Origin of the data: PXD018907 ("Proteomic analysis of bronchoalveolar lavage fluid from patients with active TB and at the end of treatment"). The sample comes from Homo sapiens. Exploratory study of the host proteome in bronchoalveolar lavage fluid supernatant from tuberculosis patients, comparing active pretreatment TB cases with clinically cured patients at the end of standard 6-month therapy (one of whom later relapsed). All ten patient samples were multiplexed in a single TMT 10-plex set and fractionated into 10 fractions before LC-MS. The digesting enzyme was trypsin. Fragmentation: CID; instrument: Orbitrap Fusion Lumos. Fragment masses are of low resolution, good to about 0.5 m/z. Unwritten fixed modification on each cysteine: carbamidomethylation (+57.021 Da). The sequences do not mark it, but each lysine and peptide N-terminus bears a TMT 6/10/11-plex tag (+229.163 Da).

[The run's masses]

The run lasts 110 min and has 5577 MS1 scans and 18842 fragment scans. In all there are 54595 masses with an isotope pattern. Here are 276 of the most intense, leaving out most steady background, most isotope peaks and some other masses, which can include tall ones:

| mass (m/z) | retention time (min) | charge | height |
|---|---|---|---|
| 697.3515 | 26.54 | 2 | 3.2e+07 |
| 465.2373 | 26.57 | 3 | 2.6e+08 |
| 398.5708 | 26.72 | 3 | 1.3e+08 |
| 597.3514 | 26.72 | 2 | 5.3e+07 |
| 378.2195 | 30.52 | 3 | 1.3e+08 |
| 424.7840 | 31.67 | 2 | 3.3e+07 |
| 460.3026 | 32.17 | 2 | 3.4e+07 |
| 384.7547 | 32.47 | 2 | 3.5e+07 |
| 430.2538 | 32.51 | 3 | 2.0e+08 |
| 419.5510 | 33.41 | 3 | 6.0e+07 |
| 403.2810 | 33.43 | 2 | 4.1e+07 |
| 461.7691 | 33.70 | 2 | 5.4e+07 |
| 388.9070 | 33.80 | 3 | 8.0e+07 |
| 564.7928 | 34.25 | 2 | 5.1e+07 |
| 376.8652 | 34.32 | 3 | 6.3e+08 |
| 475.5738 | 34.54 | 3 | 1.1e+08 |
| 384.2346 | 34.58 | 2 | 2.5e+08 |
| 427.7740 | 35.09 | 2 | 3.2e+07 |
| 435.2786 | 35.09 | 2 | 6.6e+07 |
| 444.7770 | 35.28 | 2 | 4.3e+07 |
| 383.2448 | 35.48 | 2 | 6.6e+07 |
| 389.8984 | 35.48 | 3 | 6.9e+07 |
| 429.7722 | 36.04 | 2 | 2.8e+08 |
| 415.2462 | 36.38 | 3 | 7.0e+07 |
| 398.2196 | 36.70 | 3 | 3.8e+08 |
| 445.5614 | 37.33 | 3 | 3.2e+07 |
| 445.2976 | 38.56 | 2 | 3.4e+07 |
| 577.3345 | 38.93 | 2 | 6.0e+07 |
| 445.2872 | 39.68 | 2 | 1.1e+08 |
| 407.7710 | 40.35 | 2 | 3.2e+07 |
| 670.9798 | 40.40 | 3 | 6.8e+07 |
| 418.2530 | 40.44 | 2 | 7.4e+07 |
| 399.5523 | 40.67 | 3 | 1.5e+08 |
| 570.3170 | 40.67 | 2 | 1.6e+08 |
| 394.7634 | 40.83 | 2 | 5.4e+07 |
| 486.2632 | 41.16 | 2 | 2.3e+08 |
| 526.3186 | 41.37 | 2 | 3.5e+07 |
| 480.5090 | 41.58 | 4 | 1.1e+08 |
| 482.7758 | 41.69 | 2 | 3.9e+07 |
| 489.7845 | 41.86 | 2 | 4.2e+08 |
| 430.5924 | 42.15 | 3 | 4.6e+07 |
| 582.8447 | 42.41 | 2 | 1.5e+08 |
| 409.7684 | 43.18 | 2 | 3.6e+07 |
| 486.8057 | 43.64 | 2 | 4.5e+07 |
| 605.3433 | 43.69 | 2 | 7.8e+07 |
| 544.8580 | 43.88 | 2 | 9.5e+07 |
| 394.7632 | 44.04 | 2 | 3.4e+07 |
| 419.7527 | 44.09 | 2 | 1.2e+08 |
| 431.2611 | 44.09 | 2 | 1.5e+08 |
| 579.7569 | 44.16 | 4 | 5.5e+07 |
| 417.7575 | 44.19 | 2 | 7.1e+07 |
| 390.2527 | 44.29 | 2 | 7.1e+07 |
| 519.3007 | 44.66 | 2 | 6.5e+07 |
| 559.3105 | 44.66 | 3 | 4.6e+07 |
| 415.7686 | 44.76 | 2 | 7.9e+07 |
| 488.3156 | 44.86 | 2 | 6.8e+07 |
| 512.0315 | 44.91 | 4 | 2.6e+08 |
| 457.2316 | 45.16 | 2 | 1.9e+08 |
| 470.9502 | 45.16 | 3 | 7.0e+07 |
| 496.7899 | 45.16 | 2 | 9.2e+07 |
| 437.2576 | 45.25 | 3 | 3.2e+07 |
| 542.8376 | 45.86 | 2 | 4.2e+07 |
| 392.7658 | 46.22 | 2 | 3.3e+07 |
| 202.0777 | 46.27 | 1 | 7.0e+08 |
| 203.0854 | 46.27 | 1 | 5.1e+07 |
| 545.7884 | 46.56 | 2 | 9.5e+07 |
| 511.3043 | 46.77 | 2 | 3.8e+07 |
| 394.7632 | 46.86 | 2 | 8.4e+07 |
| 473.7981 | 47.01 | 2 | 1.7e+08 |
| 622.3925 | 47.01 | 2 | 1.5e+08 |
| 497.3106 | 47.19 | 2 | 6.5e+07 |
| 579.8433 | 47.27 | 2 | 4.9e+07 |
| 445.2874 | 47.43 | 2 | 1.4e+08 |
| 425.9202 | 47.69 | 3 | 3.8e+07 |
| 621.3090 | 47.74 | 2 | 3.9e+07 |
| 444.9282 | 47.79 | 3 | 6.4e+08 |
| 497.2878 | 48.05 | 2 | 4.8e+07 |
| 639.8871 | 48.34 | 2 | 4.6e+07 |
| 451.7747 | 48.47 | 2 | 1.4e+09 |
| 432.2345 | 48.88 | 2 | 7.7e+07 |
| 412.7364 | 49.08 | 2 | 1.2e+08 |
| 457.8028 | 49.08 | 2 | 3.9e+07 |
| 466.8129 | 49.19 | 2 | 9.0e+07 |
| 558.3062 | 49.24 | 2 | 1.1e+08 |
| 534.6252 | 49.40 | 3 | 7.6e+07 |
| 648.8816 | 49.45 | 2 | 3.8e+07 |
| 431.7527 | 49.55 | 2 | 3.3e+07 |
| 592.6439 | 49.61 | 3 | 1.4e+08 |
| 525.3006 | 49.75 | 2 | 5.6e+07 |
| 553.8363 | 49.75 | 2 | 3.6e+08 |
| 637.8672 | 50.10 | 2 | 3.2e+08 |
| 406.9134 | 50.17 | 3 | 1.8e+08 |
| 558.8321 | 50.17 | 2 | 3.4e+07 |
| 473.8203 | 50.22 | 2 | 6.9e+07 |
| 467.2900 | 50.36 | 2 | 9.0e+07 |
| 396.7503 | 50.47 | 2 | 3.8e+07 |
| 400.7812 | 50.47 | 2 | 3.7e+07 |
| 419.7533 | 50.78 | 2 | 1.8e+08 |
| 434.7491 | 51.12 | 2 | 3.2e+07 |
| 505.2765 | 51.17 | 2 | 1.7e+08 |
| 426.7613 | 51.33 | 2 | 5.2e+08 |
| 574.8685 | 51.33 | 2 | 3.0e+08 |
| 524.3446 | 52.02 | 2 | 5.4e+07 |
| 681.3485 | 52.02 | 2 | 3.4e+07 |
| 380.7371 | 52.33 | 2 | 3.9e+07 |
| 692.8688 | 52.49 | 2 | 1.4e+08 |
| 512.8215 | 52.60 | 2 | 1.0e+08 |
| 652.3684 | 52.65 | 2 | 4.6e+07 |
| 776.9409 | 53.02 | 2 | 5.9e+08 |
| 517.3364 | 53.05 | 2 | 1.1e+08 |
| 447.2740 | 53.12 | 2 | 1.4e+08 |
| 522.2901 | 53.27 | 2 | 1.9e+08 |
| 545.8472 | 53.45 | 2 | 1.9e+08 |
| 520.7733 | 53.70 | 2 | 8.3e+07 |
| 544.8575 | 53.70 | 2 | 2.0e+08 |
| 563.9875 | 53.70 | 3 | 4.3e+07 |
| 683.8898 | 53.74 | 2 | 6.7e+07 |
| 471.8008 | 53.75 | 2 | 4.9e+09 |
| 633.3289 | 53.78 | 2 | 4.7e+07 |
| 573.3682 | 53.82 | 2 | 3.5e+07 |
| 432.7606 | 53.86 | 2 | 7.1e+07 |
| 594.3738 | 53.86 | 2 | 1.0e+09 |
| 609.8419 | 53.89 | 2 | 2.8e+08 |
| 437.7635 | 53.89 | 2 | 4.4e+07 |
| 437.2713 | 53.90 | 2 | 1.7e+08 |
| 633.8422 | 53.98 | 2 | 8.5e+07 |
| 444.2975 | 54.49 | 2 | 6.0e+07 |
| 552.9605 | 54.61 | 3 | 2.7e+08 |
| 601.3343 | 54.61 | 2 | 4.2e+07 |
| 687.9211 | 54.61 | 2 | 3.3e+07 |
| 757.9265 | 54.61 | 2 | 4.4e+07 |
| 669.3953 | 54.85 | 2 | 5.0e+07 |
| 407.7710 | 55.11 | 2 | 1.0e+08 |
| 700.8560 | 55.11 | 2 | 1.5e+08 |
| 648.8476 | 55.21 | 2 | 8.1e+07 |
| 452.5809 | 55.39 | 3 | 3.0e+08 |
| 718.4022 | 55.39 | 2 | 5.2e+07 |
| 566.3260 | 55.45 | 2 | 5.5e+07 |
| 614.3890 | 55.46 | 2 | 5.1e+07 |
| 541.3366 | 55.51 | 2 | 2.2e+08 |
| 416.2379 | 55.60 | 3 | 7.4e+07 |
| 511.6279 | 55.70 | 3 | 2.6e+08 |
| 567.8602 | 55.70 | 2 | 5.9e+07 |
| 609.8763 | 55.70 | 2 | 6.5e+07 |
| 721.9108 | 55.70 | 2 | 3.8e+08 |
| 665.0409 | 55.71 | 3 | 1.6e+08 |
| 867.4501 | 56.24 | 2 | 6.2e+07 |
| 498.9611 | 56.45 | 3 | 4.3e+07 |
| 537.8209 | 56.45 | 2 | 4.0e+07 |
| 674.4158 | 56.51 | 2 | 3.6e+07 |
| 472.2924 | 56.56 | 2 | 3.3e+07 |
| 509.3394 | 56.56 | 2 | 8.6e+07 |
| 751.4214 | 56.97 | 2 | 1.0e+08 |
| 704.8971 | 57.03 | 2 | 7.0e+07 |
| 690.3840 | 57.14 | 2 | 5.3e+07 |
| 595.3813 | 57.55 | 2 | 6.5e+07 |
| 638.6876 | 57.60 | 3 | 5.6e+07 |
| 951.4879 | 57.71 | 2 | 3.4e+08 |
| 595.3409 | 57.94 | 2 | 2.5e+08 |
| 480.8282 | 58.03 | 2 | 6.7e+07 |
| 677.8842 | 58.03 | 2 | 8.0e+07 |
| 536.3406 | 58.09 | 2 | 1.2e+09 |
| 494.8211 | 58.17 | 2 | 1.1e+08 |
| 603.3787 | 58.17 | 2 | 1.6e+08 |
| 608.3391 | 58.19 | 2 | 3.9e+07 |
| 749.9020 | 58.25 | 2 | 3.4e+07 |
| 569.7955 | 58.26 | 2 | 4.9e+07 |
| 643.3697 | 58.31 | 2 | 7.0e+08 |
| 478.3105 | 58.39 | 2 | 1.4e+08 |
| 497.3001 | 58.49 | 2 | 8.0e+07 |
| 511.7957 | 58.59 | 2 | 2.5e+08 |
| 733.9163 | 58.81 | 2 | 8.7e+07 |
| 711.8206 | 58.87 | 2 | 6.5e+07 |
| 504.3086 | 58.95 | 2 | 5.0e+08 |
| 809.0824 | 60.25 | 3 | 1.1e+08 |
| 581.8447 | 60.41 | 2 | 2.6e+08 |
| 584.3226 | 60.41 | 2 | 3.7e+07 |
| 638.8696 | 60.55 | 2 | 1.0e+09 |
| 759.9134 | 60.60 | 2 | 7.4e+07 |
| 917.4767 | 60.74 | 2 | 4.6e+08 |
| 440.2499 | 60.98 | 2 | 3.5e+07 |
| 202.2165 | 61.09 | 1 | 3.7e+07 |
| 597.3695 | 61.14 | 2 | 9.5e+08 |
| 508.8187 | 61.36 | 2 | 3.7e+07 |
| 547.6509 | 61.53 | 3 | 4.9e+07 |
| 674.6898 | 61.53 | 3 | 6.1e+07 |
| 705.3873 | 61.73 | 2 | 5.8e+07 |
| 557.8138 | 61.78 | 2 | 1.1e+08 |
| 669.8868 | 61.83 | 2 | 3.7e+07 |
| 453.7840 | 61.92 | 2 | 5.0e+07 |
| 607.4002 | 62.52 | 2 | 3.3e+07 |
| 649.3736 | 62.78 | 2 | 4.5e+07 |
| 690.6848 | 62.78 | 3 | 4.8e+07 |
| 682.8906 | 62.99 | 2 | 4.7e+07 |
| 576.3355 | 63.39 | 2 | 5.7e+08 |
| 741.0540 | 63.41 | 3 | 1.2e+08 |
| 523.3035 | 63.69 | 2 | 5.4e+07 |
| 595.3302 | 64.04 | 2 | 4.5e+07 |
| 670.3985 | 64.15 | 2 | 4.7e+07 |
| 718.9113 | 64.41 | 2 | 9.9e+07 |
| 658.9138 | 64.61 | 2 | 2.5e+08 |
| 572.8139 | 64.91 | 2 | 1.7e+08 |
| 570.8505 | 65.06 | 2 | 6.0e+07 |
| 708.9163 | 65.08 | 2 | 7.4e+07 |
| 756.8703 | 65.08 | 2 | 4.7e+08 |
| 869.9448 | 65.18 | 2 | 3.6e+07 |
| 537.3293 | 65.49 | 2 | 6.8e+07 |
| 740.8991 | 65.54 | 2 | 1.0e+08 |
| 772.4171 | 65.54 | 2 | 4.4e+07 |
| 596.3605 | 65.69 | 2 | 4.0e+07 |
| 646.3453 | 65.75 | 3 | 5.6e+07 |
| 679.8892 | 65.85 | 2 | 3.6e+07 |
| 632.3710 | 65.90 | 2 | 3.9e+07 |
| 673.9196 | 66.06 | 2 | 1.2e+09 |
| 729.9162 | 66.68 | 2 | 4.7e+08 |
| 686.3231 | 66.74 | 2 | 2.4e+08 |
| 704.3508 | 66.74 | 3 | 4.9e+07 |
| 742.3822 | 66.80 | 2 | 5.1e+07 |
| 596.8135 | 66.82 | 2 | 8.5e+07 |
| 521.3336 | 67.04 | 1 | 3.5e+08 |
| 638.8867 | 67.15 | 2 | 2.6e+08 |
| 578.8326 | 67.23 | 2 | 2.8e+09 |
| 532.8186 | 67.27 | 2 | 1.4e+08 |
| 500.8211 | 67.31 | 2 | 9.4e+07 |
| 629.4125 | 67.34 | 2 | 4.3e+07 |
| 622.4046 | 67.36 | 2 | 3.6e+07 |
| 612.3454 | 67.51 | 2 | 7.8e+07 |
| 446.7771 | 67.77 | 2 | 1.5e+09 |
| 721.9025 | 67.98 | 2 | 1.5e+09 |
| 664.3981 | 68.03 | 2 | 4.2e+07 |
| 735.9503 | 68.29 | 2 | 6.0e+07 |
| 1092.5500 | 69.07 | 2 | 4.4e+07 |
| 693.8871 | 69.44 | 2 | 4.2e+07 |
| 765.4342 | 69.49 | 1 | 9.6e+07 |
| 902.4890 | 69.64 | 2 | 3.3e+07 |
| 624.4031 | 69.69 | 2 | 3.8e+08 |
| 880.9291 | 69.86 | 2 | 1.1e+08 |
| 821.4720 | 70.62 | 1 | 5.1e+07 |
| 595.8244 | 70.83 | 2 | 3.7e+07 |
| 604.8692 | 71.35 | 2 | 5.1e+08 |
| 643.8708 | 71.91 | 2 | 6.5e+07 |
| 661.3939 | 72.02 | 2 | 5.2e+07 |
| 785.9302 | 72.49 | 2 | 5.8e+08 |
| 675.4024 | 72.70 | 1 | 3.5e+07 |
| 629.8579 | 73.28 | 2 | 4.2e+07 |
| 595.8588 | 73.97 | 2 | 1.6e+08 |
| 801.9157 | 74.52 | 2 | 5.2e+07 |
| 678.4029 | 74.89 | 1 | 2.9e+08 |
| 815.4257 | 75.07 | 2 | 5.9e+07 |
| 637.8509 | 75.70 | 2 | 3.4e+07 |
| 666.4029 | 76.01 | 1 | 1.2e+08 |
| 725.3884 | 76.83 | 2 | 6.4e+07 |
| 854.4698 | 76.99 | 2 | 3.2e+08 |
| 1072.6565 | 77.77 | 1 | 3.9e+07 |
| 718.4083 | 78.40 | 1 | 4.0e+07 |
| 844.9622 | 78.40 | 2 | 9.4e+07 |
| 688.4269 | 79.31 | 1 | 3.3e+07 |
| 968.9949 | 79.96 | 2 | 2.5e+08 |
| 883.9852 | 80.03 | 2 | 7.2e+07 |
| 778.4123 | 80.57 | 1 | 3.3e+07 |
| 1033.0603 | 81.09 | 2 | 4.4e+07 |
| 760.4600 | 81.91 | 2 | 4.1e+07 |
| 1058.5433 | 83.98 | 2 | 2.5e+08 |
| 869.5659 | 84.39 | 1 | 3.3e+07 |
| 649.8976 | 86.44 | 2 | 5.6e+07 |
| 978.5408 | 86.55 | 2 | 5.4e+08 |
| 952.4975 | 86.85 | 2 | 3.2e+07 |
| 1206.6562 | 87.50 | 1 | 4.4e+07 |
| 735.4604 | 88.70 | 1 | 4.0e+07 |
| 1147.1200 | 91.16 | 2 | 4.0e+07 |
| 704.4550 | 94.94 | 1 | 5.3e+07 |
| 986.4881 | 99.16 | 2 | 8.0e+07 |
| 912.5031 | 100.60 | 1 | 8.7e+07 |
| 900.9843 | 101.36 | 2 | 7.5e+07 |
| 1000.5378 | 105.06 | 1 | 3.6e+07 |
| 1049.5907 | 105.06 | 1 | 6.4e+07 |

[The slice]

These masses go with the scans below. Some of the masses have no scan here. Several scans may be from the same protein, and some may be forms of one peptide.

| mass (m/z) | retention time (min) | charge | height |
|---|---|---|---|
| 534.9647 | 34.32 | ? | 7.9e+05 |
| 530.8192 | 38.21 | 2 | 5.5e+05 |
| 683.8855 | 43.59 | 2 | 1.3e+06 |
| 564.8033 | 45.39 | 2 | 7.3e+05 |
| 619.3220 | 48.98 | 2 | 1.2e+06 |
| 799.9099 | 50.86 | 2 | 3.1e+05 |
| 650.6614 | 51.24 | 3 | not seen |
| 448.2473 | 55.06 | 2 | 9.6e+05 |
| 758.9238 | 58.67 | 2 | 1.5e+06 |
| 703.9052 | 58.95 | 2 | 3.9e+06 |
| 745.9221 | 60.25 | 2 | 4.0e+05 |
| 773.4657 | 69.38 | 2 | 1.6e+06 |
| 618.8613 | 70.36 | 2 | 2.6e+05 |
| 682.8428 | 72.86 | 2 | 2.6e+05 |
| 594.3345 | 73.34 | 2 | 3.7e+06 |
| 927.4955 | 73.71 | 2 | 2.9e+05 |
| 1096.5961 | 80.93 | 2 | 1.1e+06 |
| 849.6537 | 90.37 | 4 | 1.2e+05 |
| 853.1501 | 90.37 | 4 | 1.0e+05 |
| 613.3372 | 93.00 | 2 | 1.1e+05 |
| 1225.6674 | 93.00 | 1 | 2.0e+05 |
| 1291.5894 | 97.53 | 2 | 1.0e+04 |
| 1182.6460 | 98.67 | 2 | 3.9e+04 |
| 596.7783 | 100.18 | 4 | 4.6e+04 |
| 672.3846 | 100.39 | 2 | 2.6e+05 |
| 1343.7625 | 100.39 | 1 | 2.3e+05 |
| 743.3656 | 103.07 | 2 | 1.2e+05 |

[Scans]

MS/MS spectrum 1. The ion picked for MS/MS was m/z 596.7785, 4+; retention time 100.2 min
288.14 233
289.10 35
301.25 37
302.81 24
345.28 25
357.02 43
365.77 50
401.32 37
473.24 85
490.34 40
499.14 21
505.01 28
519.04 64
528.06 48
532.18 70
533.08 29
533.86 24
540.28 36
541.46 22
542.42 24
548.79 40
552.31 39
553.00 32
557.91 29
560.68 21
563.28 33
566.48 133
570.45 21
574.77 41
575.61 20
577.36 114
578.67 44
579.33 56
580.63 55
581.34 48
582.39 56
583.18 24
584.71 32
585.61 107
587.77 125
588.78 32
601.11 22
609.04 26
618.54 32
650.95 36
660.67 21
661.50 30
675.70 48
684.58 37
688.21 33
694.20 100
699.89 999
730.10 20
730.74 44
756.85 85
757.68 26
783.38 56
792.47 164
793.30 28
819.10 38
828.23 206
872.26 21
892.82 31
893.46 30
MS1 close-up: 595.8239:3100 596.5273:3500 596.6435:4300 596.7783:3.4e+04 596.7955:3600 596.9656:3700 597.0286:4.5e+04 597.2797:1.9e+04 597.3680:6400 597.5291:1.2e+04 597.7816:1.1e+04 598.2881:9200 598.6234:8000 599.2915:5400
Plausible peptides:
* DQQEAALVDMVNDGVEDLR, carrying a calcium ion in place of two protons (+37.947 Da) at an undetermined site	90%
Protein: Glutathione S-transferase P (GSTP1, P09211)
Assignments: [(288.14, "y2"), (473.24, "b2"), (532.18, "y4"), (533.08, "y4 13C"), (699.89, "y12^2 or b17^3"), (756.85, "y13^2"), (792.47, "y14^2"), (828.23, "y15^2")]

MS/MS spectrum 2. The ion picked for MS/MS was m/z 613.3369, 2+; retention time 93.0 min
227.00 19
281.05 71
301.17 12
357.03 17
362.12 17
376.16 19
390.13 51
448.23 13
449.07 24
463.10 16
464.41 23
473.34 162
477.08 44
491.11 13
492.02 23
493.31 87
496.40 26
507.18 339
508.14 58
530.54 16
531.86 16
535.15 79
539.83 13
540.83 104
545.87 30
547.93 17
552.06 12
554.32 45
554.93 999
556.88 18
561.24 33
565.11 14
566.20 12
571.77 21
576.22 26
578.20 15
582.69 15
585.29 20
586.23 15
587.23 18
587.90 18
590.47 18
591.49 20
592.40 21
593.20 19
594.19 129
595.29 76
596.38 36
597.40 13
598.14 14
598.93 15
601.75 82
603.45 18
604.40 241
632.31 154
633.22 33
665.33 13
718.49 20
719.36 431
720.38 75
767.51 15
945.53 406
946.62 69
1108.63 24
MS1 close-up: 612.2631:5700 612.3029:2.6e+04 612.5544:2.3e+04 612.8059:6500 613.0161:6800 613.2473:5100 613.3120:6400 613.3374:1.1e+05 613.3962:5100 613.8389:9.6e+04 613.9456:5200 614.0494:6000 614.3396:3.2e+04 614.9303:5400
Plausible peptides:
* AFLASPEYV	99%
Protein: Glutathione S-transferase P (GSTP1, P09211)
Assignments: [(281.05, "y2"), (507.18, "y4"), (508.14, "y4 13C"), (561.24, "b3"), (576.22, "y5-H2O"), (594.19, "y5"), (604.40, "precursor-H2O^2"), (632.31, "b4"), (633.22, "b4 13C"), (719.36, "b5"), (720.38, "b5 13C"), (945.53, "b7"), (946.62, "b7 13C"), (1108.63, "b8")]

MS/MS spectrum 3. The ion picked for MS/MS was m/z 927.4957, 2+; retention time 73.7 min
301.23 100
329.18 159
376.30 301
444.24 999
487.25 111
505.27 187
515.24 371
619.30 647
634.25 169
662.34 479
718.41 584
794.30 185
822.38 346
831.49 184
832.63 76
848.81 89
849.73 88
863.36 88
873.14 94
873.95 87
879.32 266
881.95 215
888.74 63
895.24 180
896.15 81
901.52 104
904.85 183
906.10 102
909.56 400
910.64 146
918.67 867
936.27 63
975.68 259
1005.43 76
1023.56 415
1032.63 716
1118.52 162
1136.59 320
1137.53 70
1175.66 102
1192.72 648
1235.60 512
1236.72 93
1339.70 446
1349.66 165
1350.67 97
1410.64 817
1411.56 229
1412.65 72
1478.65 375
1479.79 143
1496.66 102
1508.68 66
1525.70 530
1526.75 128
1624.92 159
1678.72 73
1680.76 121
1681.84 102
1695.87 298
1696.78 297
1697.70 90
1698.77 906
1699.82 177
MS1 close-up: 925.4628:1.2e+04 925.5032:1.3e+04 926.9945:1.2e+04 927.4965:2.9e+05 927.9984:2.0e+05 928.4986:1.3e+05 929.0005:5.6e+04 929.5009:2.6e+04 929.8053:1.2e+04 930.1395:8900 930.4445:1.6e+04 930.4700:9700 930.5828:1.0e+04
Plausible peptides:
* VDAFCGGSIVNEK	99%
Protein: Coagulation factor IX (F9, P00740)
Assignments: [(301.23, "a1"), (329.18, "b1"), (376.30, "y1"), (444.24, "b2"), (487.25, "a3 or y2-H2O"), (505.27, "y2"), (515.24, "b3"), (619.30, "y3"), (634.25, "a4"), (662.34, "b4"), (718.41, "y4"), (794.30, "a5"), (822.38, "b5"), (831.49, "y5"), (832.63, "y5 13C"), (879.32, "b6"), (901.52, "y6-NH3"), (918.67, "precursor-H2O^2"), (936.27, "b7"), (975.68, "y7"), (1005.43, "b8-H2O"), (1023.56, "b8"), (1032.63, "y8"), (1118.52, "b9-H2O"), (1136.59, "b9"), (1137.53, "b9 13C"), (1175.66, "y9-NH3"), (1192.72, "y9"), (1235.60, "b10"), (1236.72, "b10 13C"), (1339.70, "y10"), (1349.66, "b11"), (1350.67, "b11 13C"), (1410.64, "y11"), (1411.56, "y11 13C"), (1478.65, "b12"), (1479.79, "b12 13C"), (1508.68, "y12-NH3"), (1525.70, "y12"), (1526.75, "y12 13C")]

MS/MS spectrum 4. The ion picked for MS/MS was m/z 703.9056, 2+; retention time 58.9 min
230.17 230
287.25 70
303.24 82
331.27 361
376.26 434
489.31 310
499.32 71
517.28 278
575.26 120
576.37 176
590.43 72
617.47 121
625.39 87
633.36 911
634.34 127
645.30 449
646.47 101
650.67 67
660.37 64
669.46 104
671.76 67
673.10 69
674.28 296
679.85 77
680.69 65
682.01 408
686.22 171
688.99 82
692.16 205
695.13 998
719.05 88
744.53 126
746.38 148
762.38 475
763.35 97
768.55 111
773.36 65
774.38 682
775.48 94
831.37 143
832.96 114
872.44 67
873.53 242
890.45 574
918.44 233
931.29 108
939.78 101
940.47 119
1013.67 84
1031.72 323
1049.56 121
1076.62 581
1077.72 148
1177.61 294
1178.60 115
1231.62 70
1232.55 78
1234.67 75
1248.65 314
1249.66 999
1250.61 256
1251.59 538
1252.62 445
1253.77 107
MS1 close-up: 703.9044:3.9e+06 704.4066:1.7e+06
Plausible peptides:
* TWQEGSLK	99%
Protein: Glutathione S-transferase P (GSTP1, P09211)
Assignments: [(303.24, "a1"), (331.27, "b1"), (376.26, "y1"), (489.31, "y2 or a2"), (499.32, "b2-H2O"), (517.28, "b2"), (576.37, "y3"), (617.47, "a3"), (633.36, "y4"), (634.34, "y4 13C"), (645.30, "b3"), (646.47, "b3 13C"), (695.13, "precursor-H2O^2"), (746.38, "a4"), (762.38, "y5"), (763.35, "y5 13C"), (774.38, "b4"), (775.48, "b4 13C"), (831.37, "b5"), (872.44, "y6-H2O"), (873.53, "y6-NH3"), (890.45, "y6"), (918.44, "b6"), (1076.62, "y7"), (1077.72, "y7 13C")]

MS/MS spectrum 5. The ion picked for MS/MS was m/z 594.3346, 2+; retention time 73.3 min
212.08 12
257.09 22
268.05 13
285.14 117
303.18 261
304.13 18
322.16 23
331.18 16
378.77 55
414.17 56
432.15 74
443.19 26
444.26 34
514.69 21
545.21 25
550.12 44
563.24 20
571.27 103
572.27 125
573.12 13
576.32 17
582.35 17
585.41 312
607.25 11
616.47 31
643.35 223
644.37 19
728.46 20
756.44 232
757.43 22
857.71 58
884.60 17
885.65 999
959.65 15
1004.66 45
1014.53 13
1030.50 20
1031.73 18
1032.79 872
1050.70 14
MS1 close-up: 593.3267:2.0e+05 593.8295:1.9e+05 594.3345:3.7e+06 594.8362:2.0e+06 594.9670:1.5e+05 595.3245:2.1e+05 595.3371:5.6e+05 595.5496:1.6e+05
Plausible peptides:
* TLQALEFH	99%
Protein: Galectin-3-binding protein (LGALS3BP, Q08380)
Assignments: [(285.14, "y2-H2O"), (303.18, "y2 or a1"), (414.17, "y3-H2O"), (432.15, "y3"), (444.26, "b2"), (545.21, "y4"), (572.27, "b3"), (573.12, "b3 13C"), (585.41, "precursor-H2O^2"), (616.47, "y5"), (643.35, "b4"), (644.37, "b4 13C"), (756.44, "b5"), (757.43, "b5 13C"), (885.65, "b6"), (1004.66, "a7"), (1032.79, "b7")]

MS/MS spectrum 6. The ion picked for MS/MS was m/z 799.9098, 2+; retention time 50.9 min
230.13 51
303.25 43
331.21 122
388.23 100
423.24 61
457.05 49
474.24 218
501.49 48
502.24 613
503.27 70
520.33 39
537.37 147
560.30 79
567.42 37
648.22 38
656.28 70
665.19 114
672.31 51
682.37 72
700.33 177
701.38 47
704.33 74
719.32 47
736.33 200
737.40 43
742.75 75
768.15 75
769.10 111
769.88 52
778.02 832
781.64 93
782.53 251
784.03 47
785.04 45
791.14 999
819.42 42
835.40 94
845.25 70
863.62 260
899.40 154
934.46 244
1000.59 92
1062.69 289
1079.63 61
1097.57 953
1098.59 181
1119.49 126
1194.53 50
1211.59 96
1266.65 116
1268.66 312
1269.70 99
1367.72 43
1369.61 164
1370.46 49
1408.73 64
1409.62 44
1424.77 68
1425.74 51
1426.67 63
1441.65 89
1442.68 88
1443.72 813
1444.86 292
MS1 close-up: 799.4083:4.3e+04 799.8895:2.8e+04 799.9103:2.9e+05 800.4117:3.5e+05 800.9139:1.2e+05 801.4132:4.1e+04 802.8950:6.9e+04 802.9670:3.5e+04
Plausible peptides:
* TGNPTYAQGFTGR	99%
Protein: Immunoglobulin heavy variable 7-4-1 (IGHV7-4-1, A0A0J9YVY3) (or a close relative)
Assignments: [(303.25, "a1"), (331.21, "b1"), (388.23, "b2"), (474.24, "a3"), (502.24, "b3"), (503.27, "b3 13C"), (520.33, "y5-NH3"), (537.37, "y5"), (648.22, "y6-NH3"), (665.19, "y6"), (672.31, "a5"), (682.37, "b5-H2O"), (700.33, "b5"), (701.38, "b5 13C"), (719.32, "y7-NH3"), (736.33, "y7"), (737.40, "y7 13C"), (791.14, "precursor-H2O^2"), (835.40, "a6"), (899.40, "y8"), (934.46, "b7"), (1000.59, "y9"), (1079.63, "y10-H2O"), (1097.57, "y10"), (1098.59, "y10 13C"), (1119.49, "b9"), (1194.53, "y11-NH3"), (1211.59, "y11"), (1266.65, "b10"), (1268.66, "y12"), (1269.70, "y12 13C"), (1367.72, "b11"), (1424.77, "b12"), (1425.74, "b12 13C")]

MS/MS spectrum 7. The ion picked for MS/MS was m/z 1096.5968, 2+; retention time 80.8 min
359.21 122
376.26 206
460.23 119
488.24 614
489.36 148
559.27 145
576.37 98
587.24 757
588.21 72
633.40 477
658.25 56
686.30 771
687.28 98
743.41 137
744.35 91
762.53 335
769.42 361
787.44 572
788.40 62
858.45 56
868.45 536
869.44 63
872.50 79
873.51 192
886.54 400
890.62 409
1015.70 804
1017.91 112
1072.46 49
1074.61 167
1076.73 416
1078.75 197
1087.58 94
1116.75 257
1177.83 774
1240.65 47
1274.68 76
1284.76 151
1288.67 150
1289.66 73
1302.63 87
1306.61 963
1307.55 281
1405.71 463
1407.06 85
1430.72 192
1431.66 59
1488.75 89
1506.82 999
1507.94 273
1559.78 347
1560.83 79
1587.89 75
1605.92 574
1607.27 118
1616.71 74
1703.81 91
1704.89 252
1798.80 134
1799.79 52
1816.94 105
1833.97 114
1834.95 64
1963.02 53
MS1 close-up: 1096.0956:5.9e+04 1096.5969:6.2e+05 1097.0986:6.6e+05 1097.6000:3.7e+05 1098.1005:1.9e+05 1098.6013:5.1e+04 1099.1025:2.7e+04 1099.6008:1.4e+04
Compared with scan 4, the neutral mass is about 785.38 Da heavier. Recurring here: that scan's y1, y3, y4, y5, y6 and y7. Moved by the same mass: that scan's b1 to 1116.75 (b8 here), b2 to 1302.63 (b9 here), b3 to 1430.72 (b10 here), b4 to 1559.78 (b11 here), b5 to 1616.71 (b12 here).
Plausible peptides:
* EEVVTVETWQEGSLK	99%
Protein: Glutathione S-transferase P (GSTP1, P09211)
Assignments: [(359.21, "b1"), (376.26, "y1"), (460.23, "a2"), (488.24, "b2"), (489.36, "y2"), (559.27, "a3 or y3-NH3"), (576.37, "y3"), (587.24, "b3"), (588.21, "b3 13C"), (633.40, "y4"), (658.25, "a4"), (686.30, "b4"), (687.28, "b4 13C"), (762.53, "y5"), (769.42, "b5-H2O"), (787.44, "b5"), (788.40, "b5 13C"), (858.45, "a6"), (868.45, "b6-H2O"), (872.50, "y6-H2O"), (873.51, "y6-NH3"), (886.54, "b6"), (890.62, "y6"), (1015.70, "b7"), (1076.73, "y7"), (1087.58, "precursor-H2O^2"), (1116.75, "b8"), (1177.83, "y8"), (1274.68, "a9"), (1284.76, "b9-H2O"), (1288.67, "y9-H2O"), (1302.63, "b9"), (1306.61, "y9"), (1307.55, "y9 13C"), (1405.71, "y10"), (1430.72, "b10"), (1431.66, "b10 13C"), (1488.75, "y11-H2O"), (1506.82, "y11"), (1507.94, "y11 13C"), (1559.78, "b11"), (1560.83, "b11 13C"), (1587.89, "y12-H2O"), (1605.92, "y12"), (1616.71, "b12"), (1703.81, "b13"), (1704.89, "y13"), (1798.80, "b14-H2O"), (1816.94, "b14"), (1833.97, "y14"), (1834.95, "y14 13C")]

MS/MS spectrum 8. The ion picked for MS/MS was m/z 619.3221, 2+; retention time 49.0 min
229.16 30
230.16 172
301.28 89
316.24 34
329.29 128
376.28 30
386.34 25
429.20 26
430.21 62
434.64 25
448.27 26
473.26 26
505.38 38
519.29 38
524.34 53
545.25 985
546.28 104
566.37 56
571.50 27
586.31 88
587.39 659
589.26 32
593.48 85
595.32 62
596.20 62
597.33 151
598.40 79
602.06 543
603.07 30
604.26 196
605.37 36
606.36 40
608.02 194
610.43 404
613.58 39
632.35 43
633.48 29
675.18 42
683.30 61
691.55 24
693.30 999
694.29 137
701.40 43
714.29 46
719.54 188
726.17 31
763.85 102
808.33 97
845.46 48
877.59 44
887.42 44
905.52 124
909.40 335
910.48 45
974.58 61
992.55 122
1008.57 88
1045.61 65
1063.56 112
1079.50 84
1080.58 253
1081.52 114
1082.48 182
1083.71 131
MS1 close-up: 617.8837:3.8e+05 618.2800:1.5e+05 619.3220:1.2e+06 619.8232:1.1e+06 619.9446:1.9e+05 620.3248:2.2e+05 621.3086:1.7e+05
Plausible peptides:
* VTDSSWSAR	99%
Protein: Galectin-3-binding protein (LGALS3BP, Q08380)
Assignments: [(229.16, "y2-NH3"), (301.28, "a1"), (316.24, "y3-NH3"), (329.29, "b1"), (430.21, "b2"), (519.29, "y4"), (545.25, "b3"), (546.28, "b3 13C"), (589.26, "y5-NH3"), (606.36, "y5"), (610.43, "precursor-H2O^2"), (632.35, "b4"), (693.30, "y6"), (694.29, "y6 13C"), (701.40, "b5-H2O"), (719.54, "b5"), (808.33, "y7"), (887.42, "b6-H2O"), (905.52, "b6"), (909.40, "y8"), (910.48, "y8 13C"), (974.58, "b7-H2O"), (992.55, "b7"), (1045.61, "b8-H2O"), (1063.56, "b8")]

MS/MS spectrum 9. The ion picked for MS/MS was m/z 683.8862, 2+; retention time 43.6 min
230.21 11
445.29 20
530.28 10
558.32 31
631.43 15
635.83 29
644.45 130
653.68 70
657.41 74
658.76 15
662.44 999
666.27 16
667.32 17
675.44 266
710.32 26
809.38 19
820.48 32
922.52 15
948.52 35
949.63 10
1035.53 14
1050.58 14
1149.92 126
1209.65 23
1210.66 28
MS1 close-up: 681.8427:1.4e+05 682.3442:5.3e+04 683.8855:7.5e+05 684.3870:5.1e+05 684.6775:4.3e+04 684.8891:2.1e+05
Plausible peptides:
* SQLVYQSR(+0.98)R	75%
* SQLVYQ(+0.98)SRR	10%
Protein: Galectin-3-binding protein (LGALS3BP, Q08380)
Assignments for the first candidate: [(445.29, "b2"), (558.32, "b3"), (657.41, "b4"), (710.32, "y5"), (820.48, "b5"), (948.52, "b6"), (949.63, "b6 13C"), (1035.53, "b7")]

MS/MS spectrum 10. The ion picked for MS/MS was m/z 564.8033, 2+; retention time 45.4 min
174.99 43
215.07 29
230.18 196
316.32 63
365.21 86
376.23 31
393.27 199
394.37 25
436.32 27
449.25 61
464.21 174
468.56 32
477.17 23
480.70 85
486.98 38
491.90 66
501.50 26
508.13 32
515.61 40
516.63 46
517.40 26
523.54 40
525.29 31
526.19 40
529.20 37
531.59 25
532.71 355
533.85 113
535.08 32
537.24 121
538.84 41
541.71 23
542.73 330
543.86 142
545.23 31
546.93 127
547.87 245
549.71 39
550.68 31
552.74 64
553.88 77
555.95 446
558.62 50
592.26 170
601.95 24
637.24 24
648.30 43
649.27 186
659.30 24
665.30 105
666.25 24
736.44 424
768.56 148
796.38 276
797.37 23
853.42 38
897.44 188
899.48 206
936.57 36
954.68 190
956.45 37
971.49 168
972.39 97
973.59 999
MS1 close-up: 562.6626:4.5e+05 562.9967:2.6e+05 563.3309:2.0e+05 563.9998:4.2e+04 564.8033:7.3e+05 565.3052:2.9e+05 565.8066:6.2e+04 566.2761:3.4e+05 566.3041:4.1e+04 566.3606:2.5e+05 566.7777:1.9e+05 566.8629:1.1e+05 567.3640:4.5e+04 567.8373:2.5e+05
Relative to scan 6, the neutral mass is about 470.21 Da lighter. The peaks in common include scan 6's y5, y6 and y7. Moved by the same mass: that scan's b7 to 464.21 (b2 here), b9 to 649.27 (b4 here), b10 to 796.38 (b5 here), b11 to 897.44 (b6 here).
Plausible peptides:
* YAQGFTGR	99%
Protein: Immunoglobulin heavy variable 7-4-1 (IGHV7-4-1, A0A0J9YVY3) (or a close relative)
Assignments: [(174.99, "y1"), (215.07, "y2-NH3"), (365.21, "a1"), (393.27, "b1"), (394.37, "b1 13C"), (436.32, "a2"), (464.21, "b2"), (537.24, "y5"), (555.95, "precursor-H2O^2"), (592.26, "b3"), (648.30, "y6-NH3"), (649.27, "b4"), (665.30, "y6"), (666.25, "y6 13C"), (736.44, "y7"), (796.38, "b5"), (797.37, "b5 13C"), (897.44, "b6")]

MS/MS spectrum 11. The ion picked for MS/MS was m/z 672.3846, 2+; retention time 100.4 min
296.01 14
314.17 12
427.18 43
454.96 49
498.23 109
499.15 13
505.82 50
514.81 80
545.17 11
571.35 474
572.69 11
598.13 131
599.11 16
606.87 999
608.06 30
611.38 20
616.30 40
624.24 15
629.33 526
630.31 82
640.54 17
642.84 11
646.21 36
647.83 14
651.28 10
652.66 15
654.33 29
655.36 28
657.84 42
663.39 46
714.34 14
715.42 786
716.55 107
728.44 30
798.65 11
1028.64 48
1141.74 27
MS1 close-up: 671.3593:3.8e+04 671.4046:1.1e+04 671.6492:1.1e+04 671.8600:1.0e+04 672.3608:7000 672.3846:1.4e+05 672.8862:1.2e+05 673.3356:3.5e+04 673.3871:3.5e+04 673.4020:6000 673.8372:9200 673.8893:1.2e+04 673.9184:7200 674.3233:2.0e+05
Plausible peptides:
* SDLAVPSELAL	99%
Protein: Galectin-3-binding protein (LGALS3BP, Q08380)
Assignments: [(427.18, "y4-H2O"), (611.38, "y6-H2O"), (616.30, "b4"), (629.33, "y6"), (630.31, "y6 13C"), (663.39, "precursor-H2O^2"), (715.42, "b5"), (716.55, "b5 13C"), (728.44, "y7"), (1028.64, "b8"), (1141.74, "b9")]

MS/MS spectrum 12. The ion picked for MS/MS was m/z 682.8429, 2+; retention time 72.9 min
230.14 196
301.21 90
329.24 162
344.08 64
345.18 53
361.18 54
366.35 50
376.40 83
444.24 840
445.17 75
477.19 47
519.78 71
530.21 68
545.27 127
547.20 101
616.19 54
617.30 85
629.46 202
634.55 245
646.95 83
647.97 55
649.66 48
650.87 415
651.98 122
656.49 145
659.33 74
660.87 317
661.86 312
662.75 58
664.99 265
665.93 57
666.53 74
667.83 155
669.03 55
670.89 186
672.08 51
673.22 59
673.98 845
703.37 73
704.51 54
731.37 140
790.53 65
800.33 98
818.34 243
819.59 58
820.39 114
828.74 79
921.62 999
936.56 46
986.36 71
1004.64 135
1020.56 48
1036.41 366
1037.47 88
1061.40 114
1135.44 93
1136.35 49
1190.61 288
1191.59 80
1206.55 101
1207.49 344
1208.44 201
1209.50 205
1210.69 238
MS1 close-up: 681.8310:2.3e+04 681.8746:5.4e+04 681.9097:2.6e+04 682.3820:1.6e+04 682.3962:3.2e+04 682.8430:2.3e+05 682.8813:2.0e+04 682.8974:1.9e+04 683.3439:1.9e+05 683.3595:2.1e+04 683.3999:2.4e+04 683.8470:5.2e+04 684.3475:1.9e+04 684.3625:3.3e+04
Plausible peptides:
* VDTWSWGER	99%
Protein: Galectin-3-binding protein (LGALS3BP, Q08380)
Assignments: [(301.21, "a1"), (329.24, "b1"), (344.08, "y3-NH3"), (361.18, "y3"), (444.24, "b2"), (445.17, "b2 13C"), (530.21, "y4-NH3"), (545.27, "b3"), (547.20, "y4"), (616.19, "y5-H2O"), (617.30, "y5-NH3"), (673.98, "precursor-H2O^2"), (703.37, "a4"), (731.37, "b4"), (800.33, "b5-H2O"), (818.34, "b5"), (820.39, "y6"), (921.62, "y7"), (1004.64, "b6"), (1036.41, "y8"), (1037.47, "y8 13C"), (1061.40, "b7"), (1190.61, "b8"), (1191.59, "b8 13C")]

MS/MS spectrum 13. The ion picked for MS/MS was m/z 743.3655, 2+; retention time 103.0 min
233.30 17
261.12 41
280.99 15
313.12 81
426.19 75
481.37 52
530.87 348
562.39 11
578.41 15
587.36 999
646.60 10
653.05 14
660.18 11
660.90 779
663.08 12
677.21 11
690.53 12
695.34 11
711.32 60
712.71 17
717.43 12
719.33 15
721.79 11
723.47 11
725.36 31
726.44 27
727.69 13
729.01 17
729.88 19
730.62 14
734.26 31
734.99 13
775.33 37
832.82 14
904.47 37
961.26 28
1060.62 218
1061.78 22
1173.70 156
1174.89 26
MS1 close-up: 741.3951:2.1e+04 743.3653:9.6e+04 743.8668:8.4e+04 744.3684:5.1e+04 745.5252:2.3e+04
Plausible peptides: no peptide assigned

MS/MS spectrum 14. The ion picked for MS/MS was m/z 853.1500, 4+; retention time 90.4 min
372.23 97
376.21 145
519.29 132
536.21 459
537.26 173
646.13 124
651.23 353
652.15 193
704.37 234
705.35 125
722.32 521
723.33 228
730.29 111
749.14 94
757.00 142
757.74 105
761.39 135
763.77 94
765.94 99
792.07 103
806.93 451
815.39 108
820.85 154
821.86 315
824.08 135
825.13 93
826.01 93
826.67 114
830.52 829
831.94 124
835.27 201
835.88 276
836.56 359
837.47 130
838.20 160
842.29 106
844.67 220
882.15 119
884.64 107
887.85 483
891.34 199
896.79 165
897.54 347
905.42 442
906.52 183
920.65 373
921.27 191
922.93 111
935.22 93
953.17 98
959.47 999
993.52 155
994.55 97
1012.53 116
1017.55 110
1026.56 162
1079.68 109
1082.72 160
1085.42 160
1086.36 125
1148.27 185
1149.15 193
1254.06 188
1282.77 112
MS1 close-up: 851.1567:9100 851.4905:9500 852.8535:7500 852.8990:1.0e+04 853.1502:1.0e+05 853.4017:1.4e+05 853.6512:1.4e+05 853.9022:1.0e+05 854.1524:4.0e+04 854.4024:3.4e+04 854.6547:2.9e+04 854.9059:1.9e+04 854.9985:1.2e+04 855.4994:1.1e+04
Plausible peptides:
* AAFGQGSGPIMLDEVQCTGTEASLADCK + a calcium ion in place of two protons (+37.947 Da) (site open)	90%
Protein: Galectin-3-binding protein (LGALS3BP, Q08380)
Assignments: [(372.23, "b2"), (376.21, "y1"), (519.29, "b3"), (536.21, "y2"), (537.26, "y2 13C"), (651.23, "y3"), (652.15, "y3 13C"), (704.37, "b5"), (722.32, "y4"), (723.33, "y4 13C"), (761.39, "b6"), (821.86, "b14^2"), (835.27, "y5 or y13^2"), (905.42, "b8"), (906.52, "b8 13C"), (935.22, "b16^2"), (993.52, "y7"), (994.55, "y7 13C"), (1082.72, "y17^2"), (1148.27, "y18^2")]

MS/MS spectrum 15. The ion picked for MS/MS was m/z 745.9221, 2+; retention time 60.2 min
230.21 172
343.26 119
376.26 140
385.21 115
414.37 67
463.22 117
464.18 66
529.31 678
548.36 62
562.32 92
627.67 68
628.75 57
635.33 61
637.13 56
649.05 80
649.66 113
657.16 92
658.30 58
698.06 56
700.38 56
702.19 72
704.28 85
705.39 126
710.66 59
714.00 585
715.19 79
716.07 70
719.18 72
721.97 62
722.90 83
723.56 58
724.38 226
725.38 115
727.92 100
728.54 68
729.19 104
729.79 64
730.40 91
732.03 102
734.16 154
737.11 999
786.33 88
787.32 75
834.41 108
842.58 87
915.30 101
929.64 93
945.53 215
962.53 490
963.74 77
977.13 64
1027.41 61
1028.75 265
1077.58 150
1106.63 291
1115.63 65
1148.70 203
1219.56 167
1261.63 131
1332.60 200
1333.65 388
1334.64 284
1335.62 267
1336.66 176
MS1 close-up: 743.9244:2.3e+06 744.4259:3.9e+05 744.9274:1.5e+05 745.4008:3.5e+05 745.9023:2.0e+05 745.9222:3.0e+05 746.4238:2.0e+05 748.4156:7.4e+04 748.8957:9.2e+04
Plausible peptides:
* LADQGQSWK	99%
Protein: Glutathione S-transferase P (GSTP1, P09211)
Assignments: [(343.26, "b1"), (376.26, "y1"), (414.37, "b2"), (529.31, "b3"), (562.32, "y2"), (737.11, "precursor-H2O^2"), (834.41, "y5"), (842.58, "b6"), (945.53, "y6-NH3"), (962.53, "y6"), (1077.58, "y7"), (1115.63, "b8"), (1148.70, "y8")]

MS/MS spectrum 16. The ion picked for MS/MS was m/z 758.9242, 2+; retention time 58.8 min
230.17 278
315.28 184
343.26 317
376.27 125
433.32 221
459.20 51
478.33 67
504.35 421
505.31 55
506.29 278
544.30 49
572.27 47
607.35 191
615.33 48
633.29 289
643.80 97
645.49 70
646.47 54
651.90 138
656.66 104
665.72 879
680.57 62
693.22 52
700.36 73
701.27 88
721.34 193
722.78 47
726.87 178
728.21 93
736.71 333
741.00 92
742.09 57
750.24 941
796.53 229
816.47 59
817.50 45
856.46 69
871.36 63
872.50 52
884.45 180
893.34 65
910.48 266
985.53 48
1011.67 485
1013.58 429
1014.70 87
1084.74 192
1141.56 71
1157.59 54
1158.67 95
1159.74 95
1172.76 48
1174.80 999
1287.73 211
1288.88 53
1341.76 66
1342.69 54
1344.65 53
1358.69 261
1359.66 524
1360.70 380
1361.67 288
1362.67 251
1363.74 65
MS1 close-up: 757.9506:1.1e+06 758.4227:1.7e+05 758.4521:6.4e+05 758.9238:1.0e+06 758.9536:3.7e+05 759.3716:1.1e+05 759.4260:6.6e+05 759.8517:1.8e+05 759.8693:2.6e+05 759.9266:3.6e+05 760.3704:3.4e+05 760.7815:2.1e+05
Plausible peptides:
* IYTNYEAGK	99%
Protein: Glutathione S-transferase P (GSTP1, P09211)
Assignments: [(315.28, "a1"), (343.26, "b1"), (376.27, "y1"), (433.32, "y2"), (478.33, "a2"), (504.35, "y3"), (505.31, "y3 13C"), (506.29, "b2"), (607.35, "b3"), (615.33, "y4-H2O"), (633.29, "y4"), (721.34, "b4"), (750.24, "precursor-H2O^2"), (796.53, "y5"), (856.46, "a5"), (884.45, "b5"), (910.48, "y6"), (985.53, "a6"), (1011.67, "y7"), (1013.58, "b6"), (1014.70, "b6 13C"), (1141.56, "b8"), (1157.59, "y8-NH3"), (1174.80, "y8")]

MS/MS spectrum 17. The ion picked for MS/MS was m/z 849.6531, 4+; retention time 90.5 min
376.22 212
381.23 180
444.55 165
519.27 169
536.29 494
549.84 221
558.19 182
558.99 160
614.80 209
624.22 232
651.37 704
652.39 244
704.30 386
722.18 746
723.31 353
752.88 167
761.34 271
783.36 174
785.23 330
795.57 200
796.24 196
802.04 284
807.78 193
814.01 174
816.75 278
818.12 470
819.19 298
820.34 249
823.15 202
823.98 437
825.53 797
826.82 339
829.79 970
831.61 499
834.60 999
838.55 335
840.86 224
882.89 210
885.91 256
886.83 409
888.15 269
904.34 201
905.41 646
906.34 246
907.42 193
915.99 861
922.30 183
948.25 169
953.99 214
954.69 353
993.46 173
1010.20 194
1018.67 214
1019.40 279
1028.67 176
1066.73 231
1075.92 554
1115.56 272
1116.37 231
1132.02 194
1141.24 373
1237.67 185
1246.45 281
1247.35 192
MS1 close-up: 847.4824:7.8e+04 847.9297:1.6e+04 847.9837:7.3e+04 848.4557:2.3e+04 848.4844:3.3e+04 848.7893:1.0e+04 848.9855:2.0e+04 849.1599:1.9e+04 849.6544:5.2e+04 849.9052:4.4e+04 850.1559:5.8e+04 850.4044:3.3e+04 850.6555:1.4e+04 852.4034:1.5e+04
Against scan 14, the neutral mass is about 13.99 Da lighter. The peaks in common include that scan's b5, b6, b8, y1, y2, y3, y4 and y7. Moved by the same mass, divided by the ion's charge: scan 14's y17^2 to 1075.92, y18^2 to 1141.24.
Plausible peptides:
* AAFGQGSGPIMLDEVQCTGTEASLADCK with an aluminium ion in place of three protons (+23.958 Da); the site is not settled	90%
Protein: Galectin-3-binding protein (LGALS3BP, Q08380)
Assignments: [(376.22, "y1"), (519.27, "b3"), (536.29, "y2"), (558.19, "b4-H2O or b10^2"), (651.37, "y3"), (652.39, "y3 13C"), (704.30, "b5"), (722.18, "y4"), (723.31, "y4 13C"), (761.34, "b6"), (783.36, "y12^2"), (904.34, "y6-H2O"), (905.41, "b8"), (906.34, "b8 13C"), (915.99, "b16^2"), (922.30, "y6"), (993.46, "y7"), (1019.40, "y16^2"), (1075.92, "y17^2"), (1115.56, "b10"), (1116.37, "b10 13C"), (1141.24, "y18^2"), (1246.45, "b11 or y20^2")]

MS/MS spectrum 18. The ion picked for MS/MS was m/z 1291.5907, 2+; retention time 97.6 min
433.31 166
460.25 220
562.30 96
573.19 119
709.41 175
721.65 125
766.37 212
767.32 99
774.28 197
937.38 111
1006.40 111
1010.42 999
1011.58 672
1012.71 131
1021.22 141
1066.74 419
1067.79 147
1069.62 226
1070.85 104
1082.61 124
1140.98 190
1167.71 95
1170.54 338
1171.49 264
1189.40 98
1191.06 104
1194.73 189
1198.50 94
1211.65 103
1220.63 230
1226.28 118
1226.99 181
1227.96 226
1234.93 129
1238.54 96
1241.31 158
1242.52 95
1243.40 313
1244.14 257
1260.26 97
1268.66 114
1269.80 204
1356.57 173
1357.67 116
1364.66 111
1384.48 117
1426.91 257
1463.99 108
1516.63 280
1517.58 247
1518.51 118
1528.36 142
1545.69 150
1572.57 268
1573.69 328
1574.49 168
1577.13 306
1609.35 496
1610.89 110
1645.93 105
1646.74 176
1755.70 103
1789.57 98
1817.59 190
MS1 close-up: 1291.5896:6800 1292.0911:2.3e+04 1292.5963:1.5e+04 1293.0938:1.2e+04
Plausible peptides:
* DDINSYECWCPFGFEGK	99%
Protein: Coagulation factor IX (F9, P00740)
Assignments: [(433.31, "y2"), (460.25, "b2"), (562.30, "y3"), (573.19, "b3"), (709.41, "y4"), (766.37, "y5"), (767.32, "y5 13C"), (774.28, "b5"), (937.38, "b6"), (1010.42, "y7"), (1011.58, "y7 13C"), (1066.74, "b7"), (1067.79, "b7 13C"), (1170.54, "y8"), (1171.49, "y8 13C"), (1226.28, "b8"), (1356.57, "y9"), (1357.67, "y9 13C"), (1516.63, "y10"), (1517.58, "y10 13C"), (1572.57, "b10"), (1645.93, "y11")]

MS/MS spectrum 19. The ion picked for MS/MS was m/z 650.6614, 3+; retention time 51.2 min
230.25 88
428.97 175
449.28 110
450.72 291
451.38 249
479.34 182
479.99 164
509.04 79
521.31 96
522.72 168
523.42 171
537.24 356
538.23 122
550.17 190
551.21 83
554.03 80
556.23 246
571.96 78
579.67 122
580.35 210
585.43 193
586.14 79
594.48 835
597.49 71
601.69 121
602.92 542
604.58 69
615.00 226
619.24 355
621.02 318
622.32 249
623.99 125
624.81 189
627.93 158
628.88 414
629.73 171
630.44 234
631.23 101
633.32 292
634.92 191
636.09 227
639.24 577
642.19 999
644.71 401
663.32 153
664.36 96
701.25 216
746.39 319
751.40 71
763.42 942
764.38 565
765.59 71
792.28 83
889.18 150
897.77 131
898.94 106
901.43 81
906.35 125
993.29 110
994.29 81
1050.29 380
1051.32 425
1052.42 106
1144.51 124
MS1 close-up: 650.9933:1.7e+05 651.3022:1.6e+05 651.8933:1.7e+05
Plausible peptides:
* SGYLLHGSNEITCNR	99%
Protein: Coagulation factor XIII B chain (F13B, P05160)
Assignments: [(449.28, "y3"), (450.72, "b6^2"), (479.34, "b7^2"), (522.72, "b8^2"), (537.24, "b3"), (538.23, "b3 13C"), (550.17, "y4"), (551.21, "y4 13C"), (579.67, "b9^2"), (594.48, "y10^2"), (622.32, "a4"), (663.32, "y5"), (701.25, "b11^2"), (751.40, "b12^2"), (763.42, "b5"), (764.38, "b5 13C"), (792.28, "y6"), (906.35, "y7"), (993.29, "y8"), (994.29, "y8 13C"), (1050.29, "y9")]

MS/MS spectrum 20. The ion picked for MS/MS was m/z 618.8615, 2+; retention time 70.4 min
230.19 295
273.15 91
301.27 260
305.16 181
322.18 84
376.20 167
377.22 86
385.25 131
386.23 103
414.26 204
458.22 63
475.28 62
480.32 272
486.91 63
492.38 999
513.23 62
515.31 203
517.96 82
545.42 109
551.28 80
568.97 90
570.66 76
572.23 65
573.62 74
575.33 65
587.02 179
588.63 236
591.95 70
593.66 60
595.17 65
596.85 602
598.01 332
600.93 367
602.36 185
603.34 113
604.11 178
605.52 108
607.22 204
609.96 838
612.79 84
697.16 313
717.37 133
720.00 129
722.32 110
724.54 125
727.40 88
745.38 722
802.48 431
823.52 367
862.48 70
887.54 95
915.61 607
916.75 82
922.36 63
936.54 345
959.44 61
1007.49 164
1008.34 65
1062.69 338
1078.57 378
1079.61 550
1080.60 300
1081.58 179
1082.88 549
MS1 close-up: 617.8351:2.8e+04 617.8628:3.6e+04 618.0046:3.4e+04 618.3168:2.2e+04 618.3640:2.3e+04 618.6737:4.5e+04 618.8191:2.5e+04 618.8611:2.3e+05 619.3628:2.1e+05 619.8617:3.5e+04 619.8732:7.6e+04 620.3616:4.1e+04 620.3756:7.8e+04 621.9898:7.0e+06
Plausible peptides:
* ALTTEGIFR	99%
Protein: Rho GTPase-activating protein 1 (ARHGAP1, Q07960)
Assignments: [(273.15, "a1"), (301.27, "b1"), (305.16, "y2-NH3"), (322.18, "y2"), (414.26, "b2"), (475.28, "y4-NH3"), (492.38, "y4"), (515.31, "b3"), (609.96, "precursor-H2O^2"), (722.32, "y6"), (727.40, "b5-H2O"), (745.38, "b5"), (802.48, "b6"), (823.52, "y7"), (887.54, "a7"), (915.61, "b7"), (916.75, "b7 13C"), (936.54, "y8"), (1062.69, "b8")]

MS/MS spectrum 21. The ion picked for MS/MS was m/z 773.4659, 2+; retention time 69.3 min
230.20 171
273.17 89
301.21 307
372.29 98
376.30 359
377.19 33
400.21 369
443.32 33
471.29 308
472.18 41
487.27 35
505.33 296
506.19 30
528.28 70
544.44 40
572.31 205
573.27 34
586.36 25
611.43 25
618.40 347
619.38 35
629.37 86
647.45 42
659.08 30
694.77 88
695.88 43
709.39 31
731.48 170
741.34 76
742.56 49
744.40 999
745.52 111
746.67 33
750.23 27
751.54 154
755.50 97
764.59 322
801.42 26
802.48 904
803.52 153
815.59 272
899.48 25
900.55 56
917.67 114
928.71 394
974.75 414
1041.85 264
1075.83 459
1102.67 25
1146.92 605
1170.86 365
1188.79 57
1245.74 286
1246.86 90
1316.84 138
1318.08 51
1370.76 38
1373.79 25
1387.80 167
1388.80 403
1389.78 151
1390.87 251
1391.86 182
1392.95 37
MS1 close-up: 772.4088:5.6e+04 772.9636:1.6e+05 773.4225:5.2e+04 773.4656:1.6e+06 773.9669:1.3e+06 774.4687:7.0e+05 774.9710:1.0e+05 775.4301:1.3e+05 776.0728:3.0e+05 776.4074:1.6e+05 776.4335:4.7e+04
Plausible peptides:
* AVATGDALLEK	99%
Protein: Galectin-3-binding protein (LGALS3BP, Q08380)
Assignments: [(273.17, "a1"), (301.21, "b1"), (372.29, "a2"), (376.30, "y1"), (377.19, "y1 13C"), (400.21, "b2"), (443.32, "a3"), (471.29, "b3"), (472.18, "b3 13C"), (487.27, "y2-H2O"), (505.33, "y2"), (506.19, "y2 13C"), (544.44, "a4"), (572.31, "b4"), (573.27, "b4 13C"), (611.43, "b5-H2O"), (618.40, "y3"), (619.38, "y3 13C"), (629.37, "b5"), (731.48, "y4"), (744.40, "b6"), (745.52, "b6 13C"), (764.59, "precursor-H2O^2"), (802.48, "y5"), (803.52, "y5 13C"), (815.59, "b7"), (899.48, "y6-H2O"), (917.67, "y6"), (928.71, "b8"), (974.75, "y7"), (1041.85, "b9"), (1075.83, "y8"), (1146.92, "y9"), (1170.86, "b10"), (1245.74, "y10"), (1246.86, "y10 13C")]

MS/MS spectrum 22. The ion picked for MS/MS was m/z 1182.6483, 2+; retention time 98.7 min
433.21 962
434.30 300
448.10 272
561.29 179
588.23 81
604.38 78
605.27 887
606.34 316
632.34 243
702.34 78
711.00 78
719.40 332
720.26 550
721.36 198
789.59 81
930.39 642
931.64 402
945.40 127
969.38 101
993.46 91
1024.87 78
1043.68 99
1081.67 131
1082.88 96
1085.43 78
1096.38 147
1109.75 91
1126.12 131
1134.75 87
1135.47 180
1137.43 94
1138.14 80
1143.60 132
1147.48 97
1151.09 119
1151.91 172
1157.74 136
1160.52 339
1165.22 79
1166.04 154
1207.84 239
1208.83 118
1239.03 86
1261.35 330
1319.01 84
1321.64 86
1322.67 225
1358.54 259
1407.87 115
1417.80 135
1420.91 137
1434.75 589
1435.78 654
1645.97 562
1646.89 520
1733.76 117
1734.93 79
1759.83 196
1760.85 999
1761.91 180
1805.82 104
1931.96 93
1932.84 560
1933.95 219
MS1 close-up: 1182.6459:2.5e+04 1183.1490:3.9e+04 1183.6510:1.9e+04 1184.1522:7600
Against scan 2, this peptide measures about 1138.62 Da heavier. The peaks in common include scan 2's b3, b4, b5 and b7. Moved by the same mass: scan 2's y4 to 1645.97 (y13 here).
Plausible peptides:
* AFLASPEYVNLPIN(+0.98)GN(+0.98)GK	99%
Protein: Glutathione S-transferase P (GSTP1, P09211)
Assignments: [(433.21, "y2"), (434.30, "y2 13C"), (448.10, "b2"), (561.29, "b3"), (588.23, "y4-NH3"), (604.38, "a4"), (605.27, "y4"), (606.34, "y4 13C"), (632.34, "b4"), (719.40, "b5"), (720.26, "y5"), (721.36, "y5 13C"), (930.39, "y7"), (945.40, "b7"), (1043.68, "y8"), (1157.74, "y9"), (1321.64, "b10"), (1417.80, "b11-NH3"), (1434.75, "b11"), (1435.78, "b11 13C"), (1645.97, "y13"), (1646.89, "y13 13C"), (1759.83, "b14"), (1931.96, "b16")]

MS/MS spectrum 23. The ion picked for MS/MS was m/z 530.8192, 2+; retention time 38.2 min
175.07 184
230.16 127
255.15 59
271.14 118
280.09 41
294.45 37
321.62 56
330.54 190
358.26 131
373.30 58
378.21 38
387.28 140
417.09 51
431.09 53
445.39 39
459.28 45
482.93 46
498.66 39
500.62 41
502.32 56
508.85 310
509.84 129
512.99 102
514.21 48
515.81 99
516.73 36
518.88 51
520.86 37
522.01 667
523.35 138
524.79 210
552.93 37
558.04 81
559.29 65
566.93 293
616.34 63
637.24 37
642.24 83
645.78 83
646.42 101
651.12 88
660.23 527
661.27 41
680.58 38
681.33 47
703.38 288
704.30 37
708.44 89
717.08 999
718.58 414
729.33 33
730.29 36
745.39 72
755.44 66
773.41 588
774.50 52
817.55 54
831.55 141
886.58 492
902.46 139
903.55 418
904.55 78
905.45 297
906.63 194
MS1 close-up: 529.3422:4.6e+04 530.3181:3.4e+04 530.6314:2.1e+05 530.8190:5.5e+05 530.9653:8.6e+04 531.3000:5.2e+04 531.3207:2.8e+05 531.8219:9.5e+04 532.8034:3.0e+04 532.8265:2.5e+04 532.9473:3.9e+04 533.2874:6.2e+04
Plausible peptides:
* QSNTILR	99%
Protein: Glutathione S-transferase P (GSTP1, P09211)
Assignments: [(175.07, "y1"), (271.14, "y2-NH3"), (358.26, "b1"), (502.32, "y4"), (522.01, "precursor-H2O^2"), (559.29, "b3"), (616.34, "y5"), (642.24, "b4-H2O"), (660.23, "b4"), (661.27, "b4 13C"), (703.38, "y6"), (704.30, "y6 13C"), (745.39, "a5"), (755.44, "b5-H2O"), (773.41, "b5"), (774.50, "b5 13C"), (886.58, "b6")]

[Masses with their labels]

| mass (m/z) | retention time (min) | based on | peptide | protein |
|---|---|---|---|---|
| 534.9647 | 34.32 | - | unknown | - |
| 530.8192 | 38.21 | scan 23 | QSNTILR | GSTP1 |
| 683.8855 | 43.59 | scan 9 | SQLVYQSR(+0.98)R (site uncertain) | LGALS3BP |
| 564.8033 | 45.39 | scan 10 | YAQGFTGR | IGHV7-4-1 (or a close relative) |
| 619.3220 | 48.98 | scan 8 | VTDSSWSAR | LGALS3BP |
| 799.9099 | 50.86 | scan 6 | TGNPTYAQGFTGR | IGHV7-4-1 (or a close relative) |
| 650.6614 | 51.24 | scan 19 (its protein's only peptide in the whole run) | SGYLLHGSNEITCNR | F13B (rests on one peptide) |
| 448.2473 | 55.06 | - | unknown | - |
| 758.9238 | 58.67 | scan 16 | IYTNYEAGK | GSTP1 |
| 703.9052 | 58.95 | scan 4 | TWQEGSLK | GSTP1 |
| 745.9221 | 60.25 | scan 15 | LADQGQSWK | GSTP1 |
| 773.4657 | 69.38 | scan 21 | AVATGDALLEK | LGALS3BP |
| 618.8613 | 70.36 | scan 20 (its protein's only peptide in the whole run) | ALTTEGIFR | ARHGAP1 (rests on one peptide) |
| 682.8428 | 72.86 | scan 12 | VDTWSWGER | LGALS3BP |
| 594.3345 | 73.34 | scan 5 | TLQALEFH | LGALS3BP |
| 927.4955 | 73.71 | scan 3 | VDAFCGGSIVNEK | F9 |
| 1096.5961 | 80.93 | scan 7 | EEVVTVETWQEGSLK | GSTP1 |
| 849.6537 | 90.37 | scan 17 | AAFGQGSGPIMLDEVQCTGTEASLADCK + an aluminium ion in place of three protons (+23.958 Da) (site open) | LGALS3BP |
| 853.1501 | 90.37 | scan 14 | AAFGQGSGPIMLDEVQCTGTEASLADCK, carrying a calcium ion in place of two protons (+37.947 Da) at an undetermined site | LGALS3BP |
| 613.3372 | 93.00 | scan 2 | AFLASPEYV | GSTP1 |
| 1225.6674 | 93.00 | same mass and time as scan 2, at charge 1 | AFLASPEYV | GSTP1 |
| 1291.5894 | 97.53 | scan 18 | DDINSYECWCPFGFEGK | F9 |
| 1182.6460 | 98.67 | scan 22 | AFLASPEYVNLPIN(+0.98)GN(+0.98)GK | GSTP1 |
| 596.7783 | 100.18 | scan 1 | DQQEAALVDMVNDGVEDLR, carrying a calcium ion in place of two protons (+37.947 Da) at an undetermined site | GSTP1 |
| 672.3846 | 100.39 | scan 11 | SDLAVPSELAL | LGALS3BP |
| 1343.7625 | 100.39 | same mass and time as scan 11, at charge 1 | SDLAVPSELAL | LGALS3BP |
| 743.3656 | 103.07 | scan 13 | unknown | - |

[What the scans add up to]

- Scans 1, 2, 4, 7, 15, 16, 22 and 23: 8 peptides of Glutathione S-transferase P (GSTP1, P09211). These scans cover residues 22-45, 65-71, 83-101, 108-116 and 192-209 of its 210 residues.
- Scans 3 and 18: 2 peptides of Coagulation factor IX (F9, P00740). These scans cover residues 110-126 and 248-260 of its 461 residues.
- Scans 5, 8, 9, 11, 12, 14, 17 and 21: 7 peptides of Galectin-3-binding protein (LGALS3BP, Q08380). These scans cover residues 77-104, 267-277, 311-321, 325-333, 377-384, 418-426 and 428-436 of its 585 residues.
- Scans 6 and 10: 2 peptides of Immunoglobulin heavy variable 7-4-1 (IGHV7-4-1, A0A0J9YVY3). These scans cover residues 74-86 of its 117 residues. Each could also come from a close relative.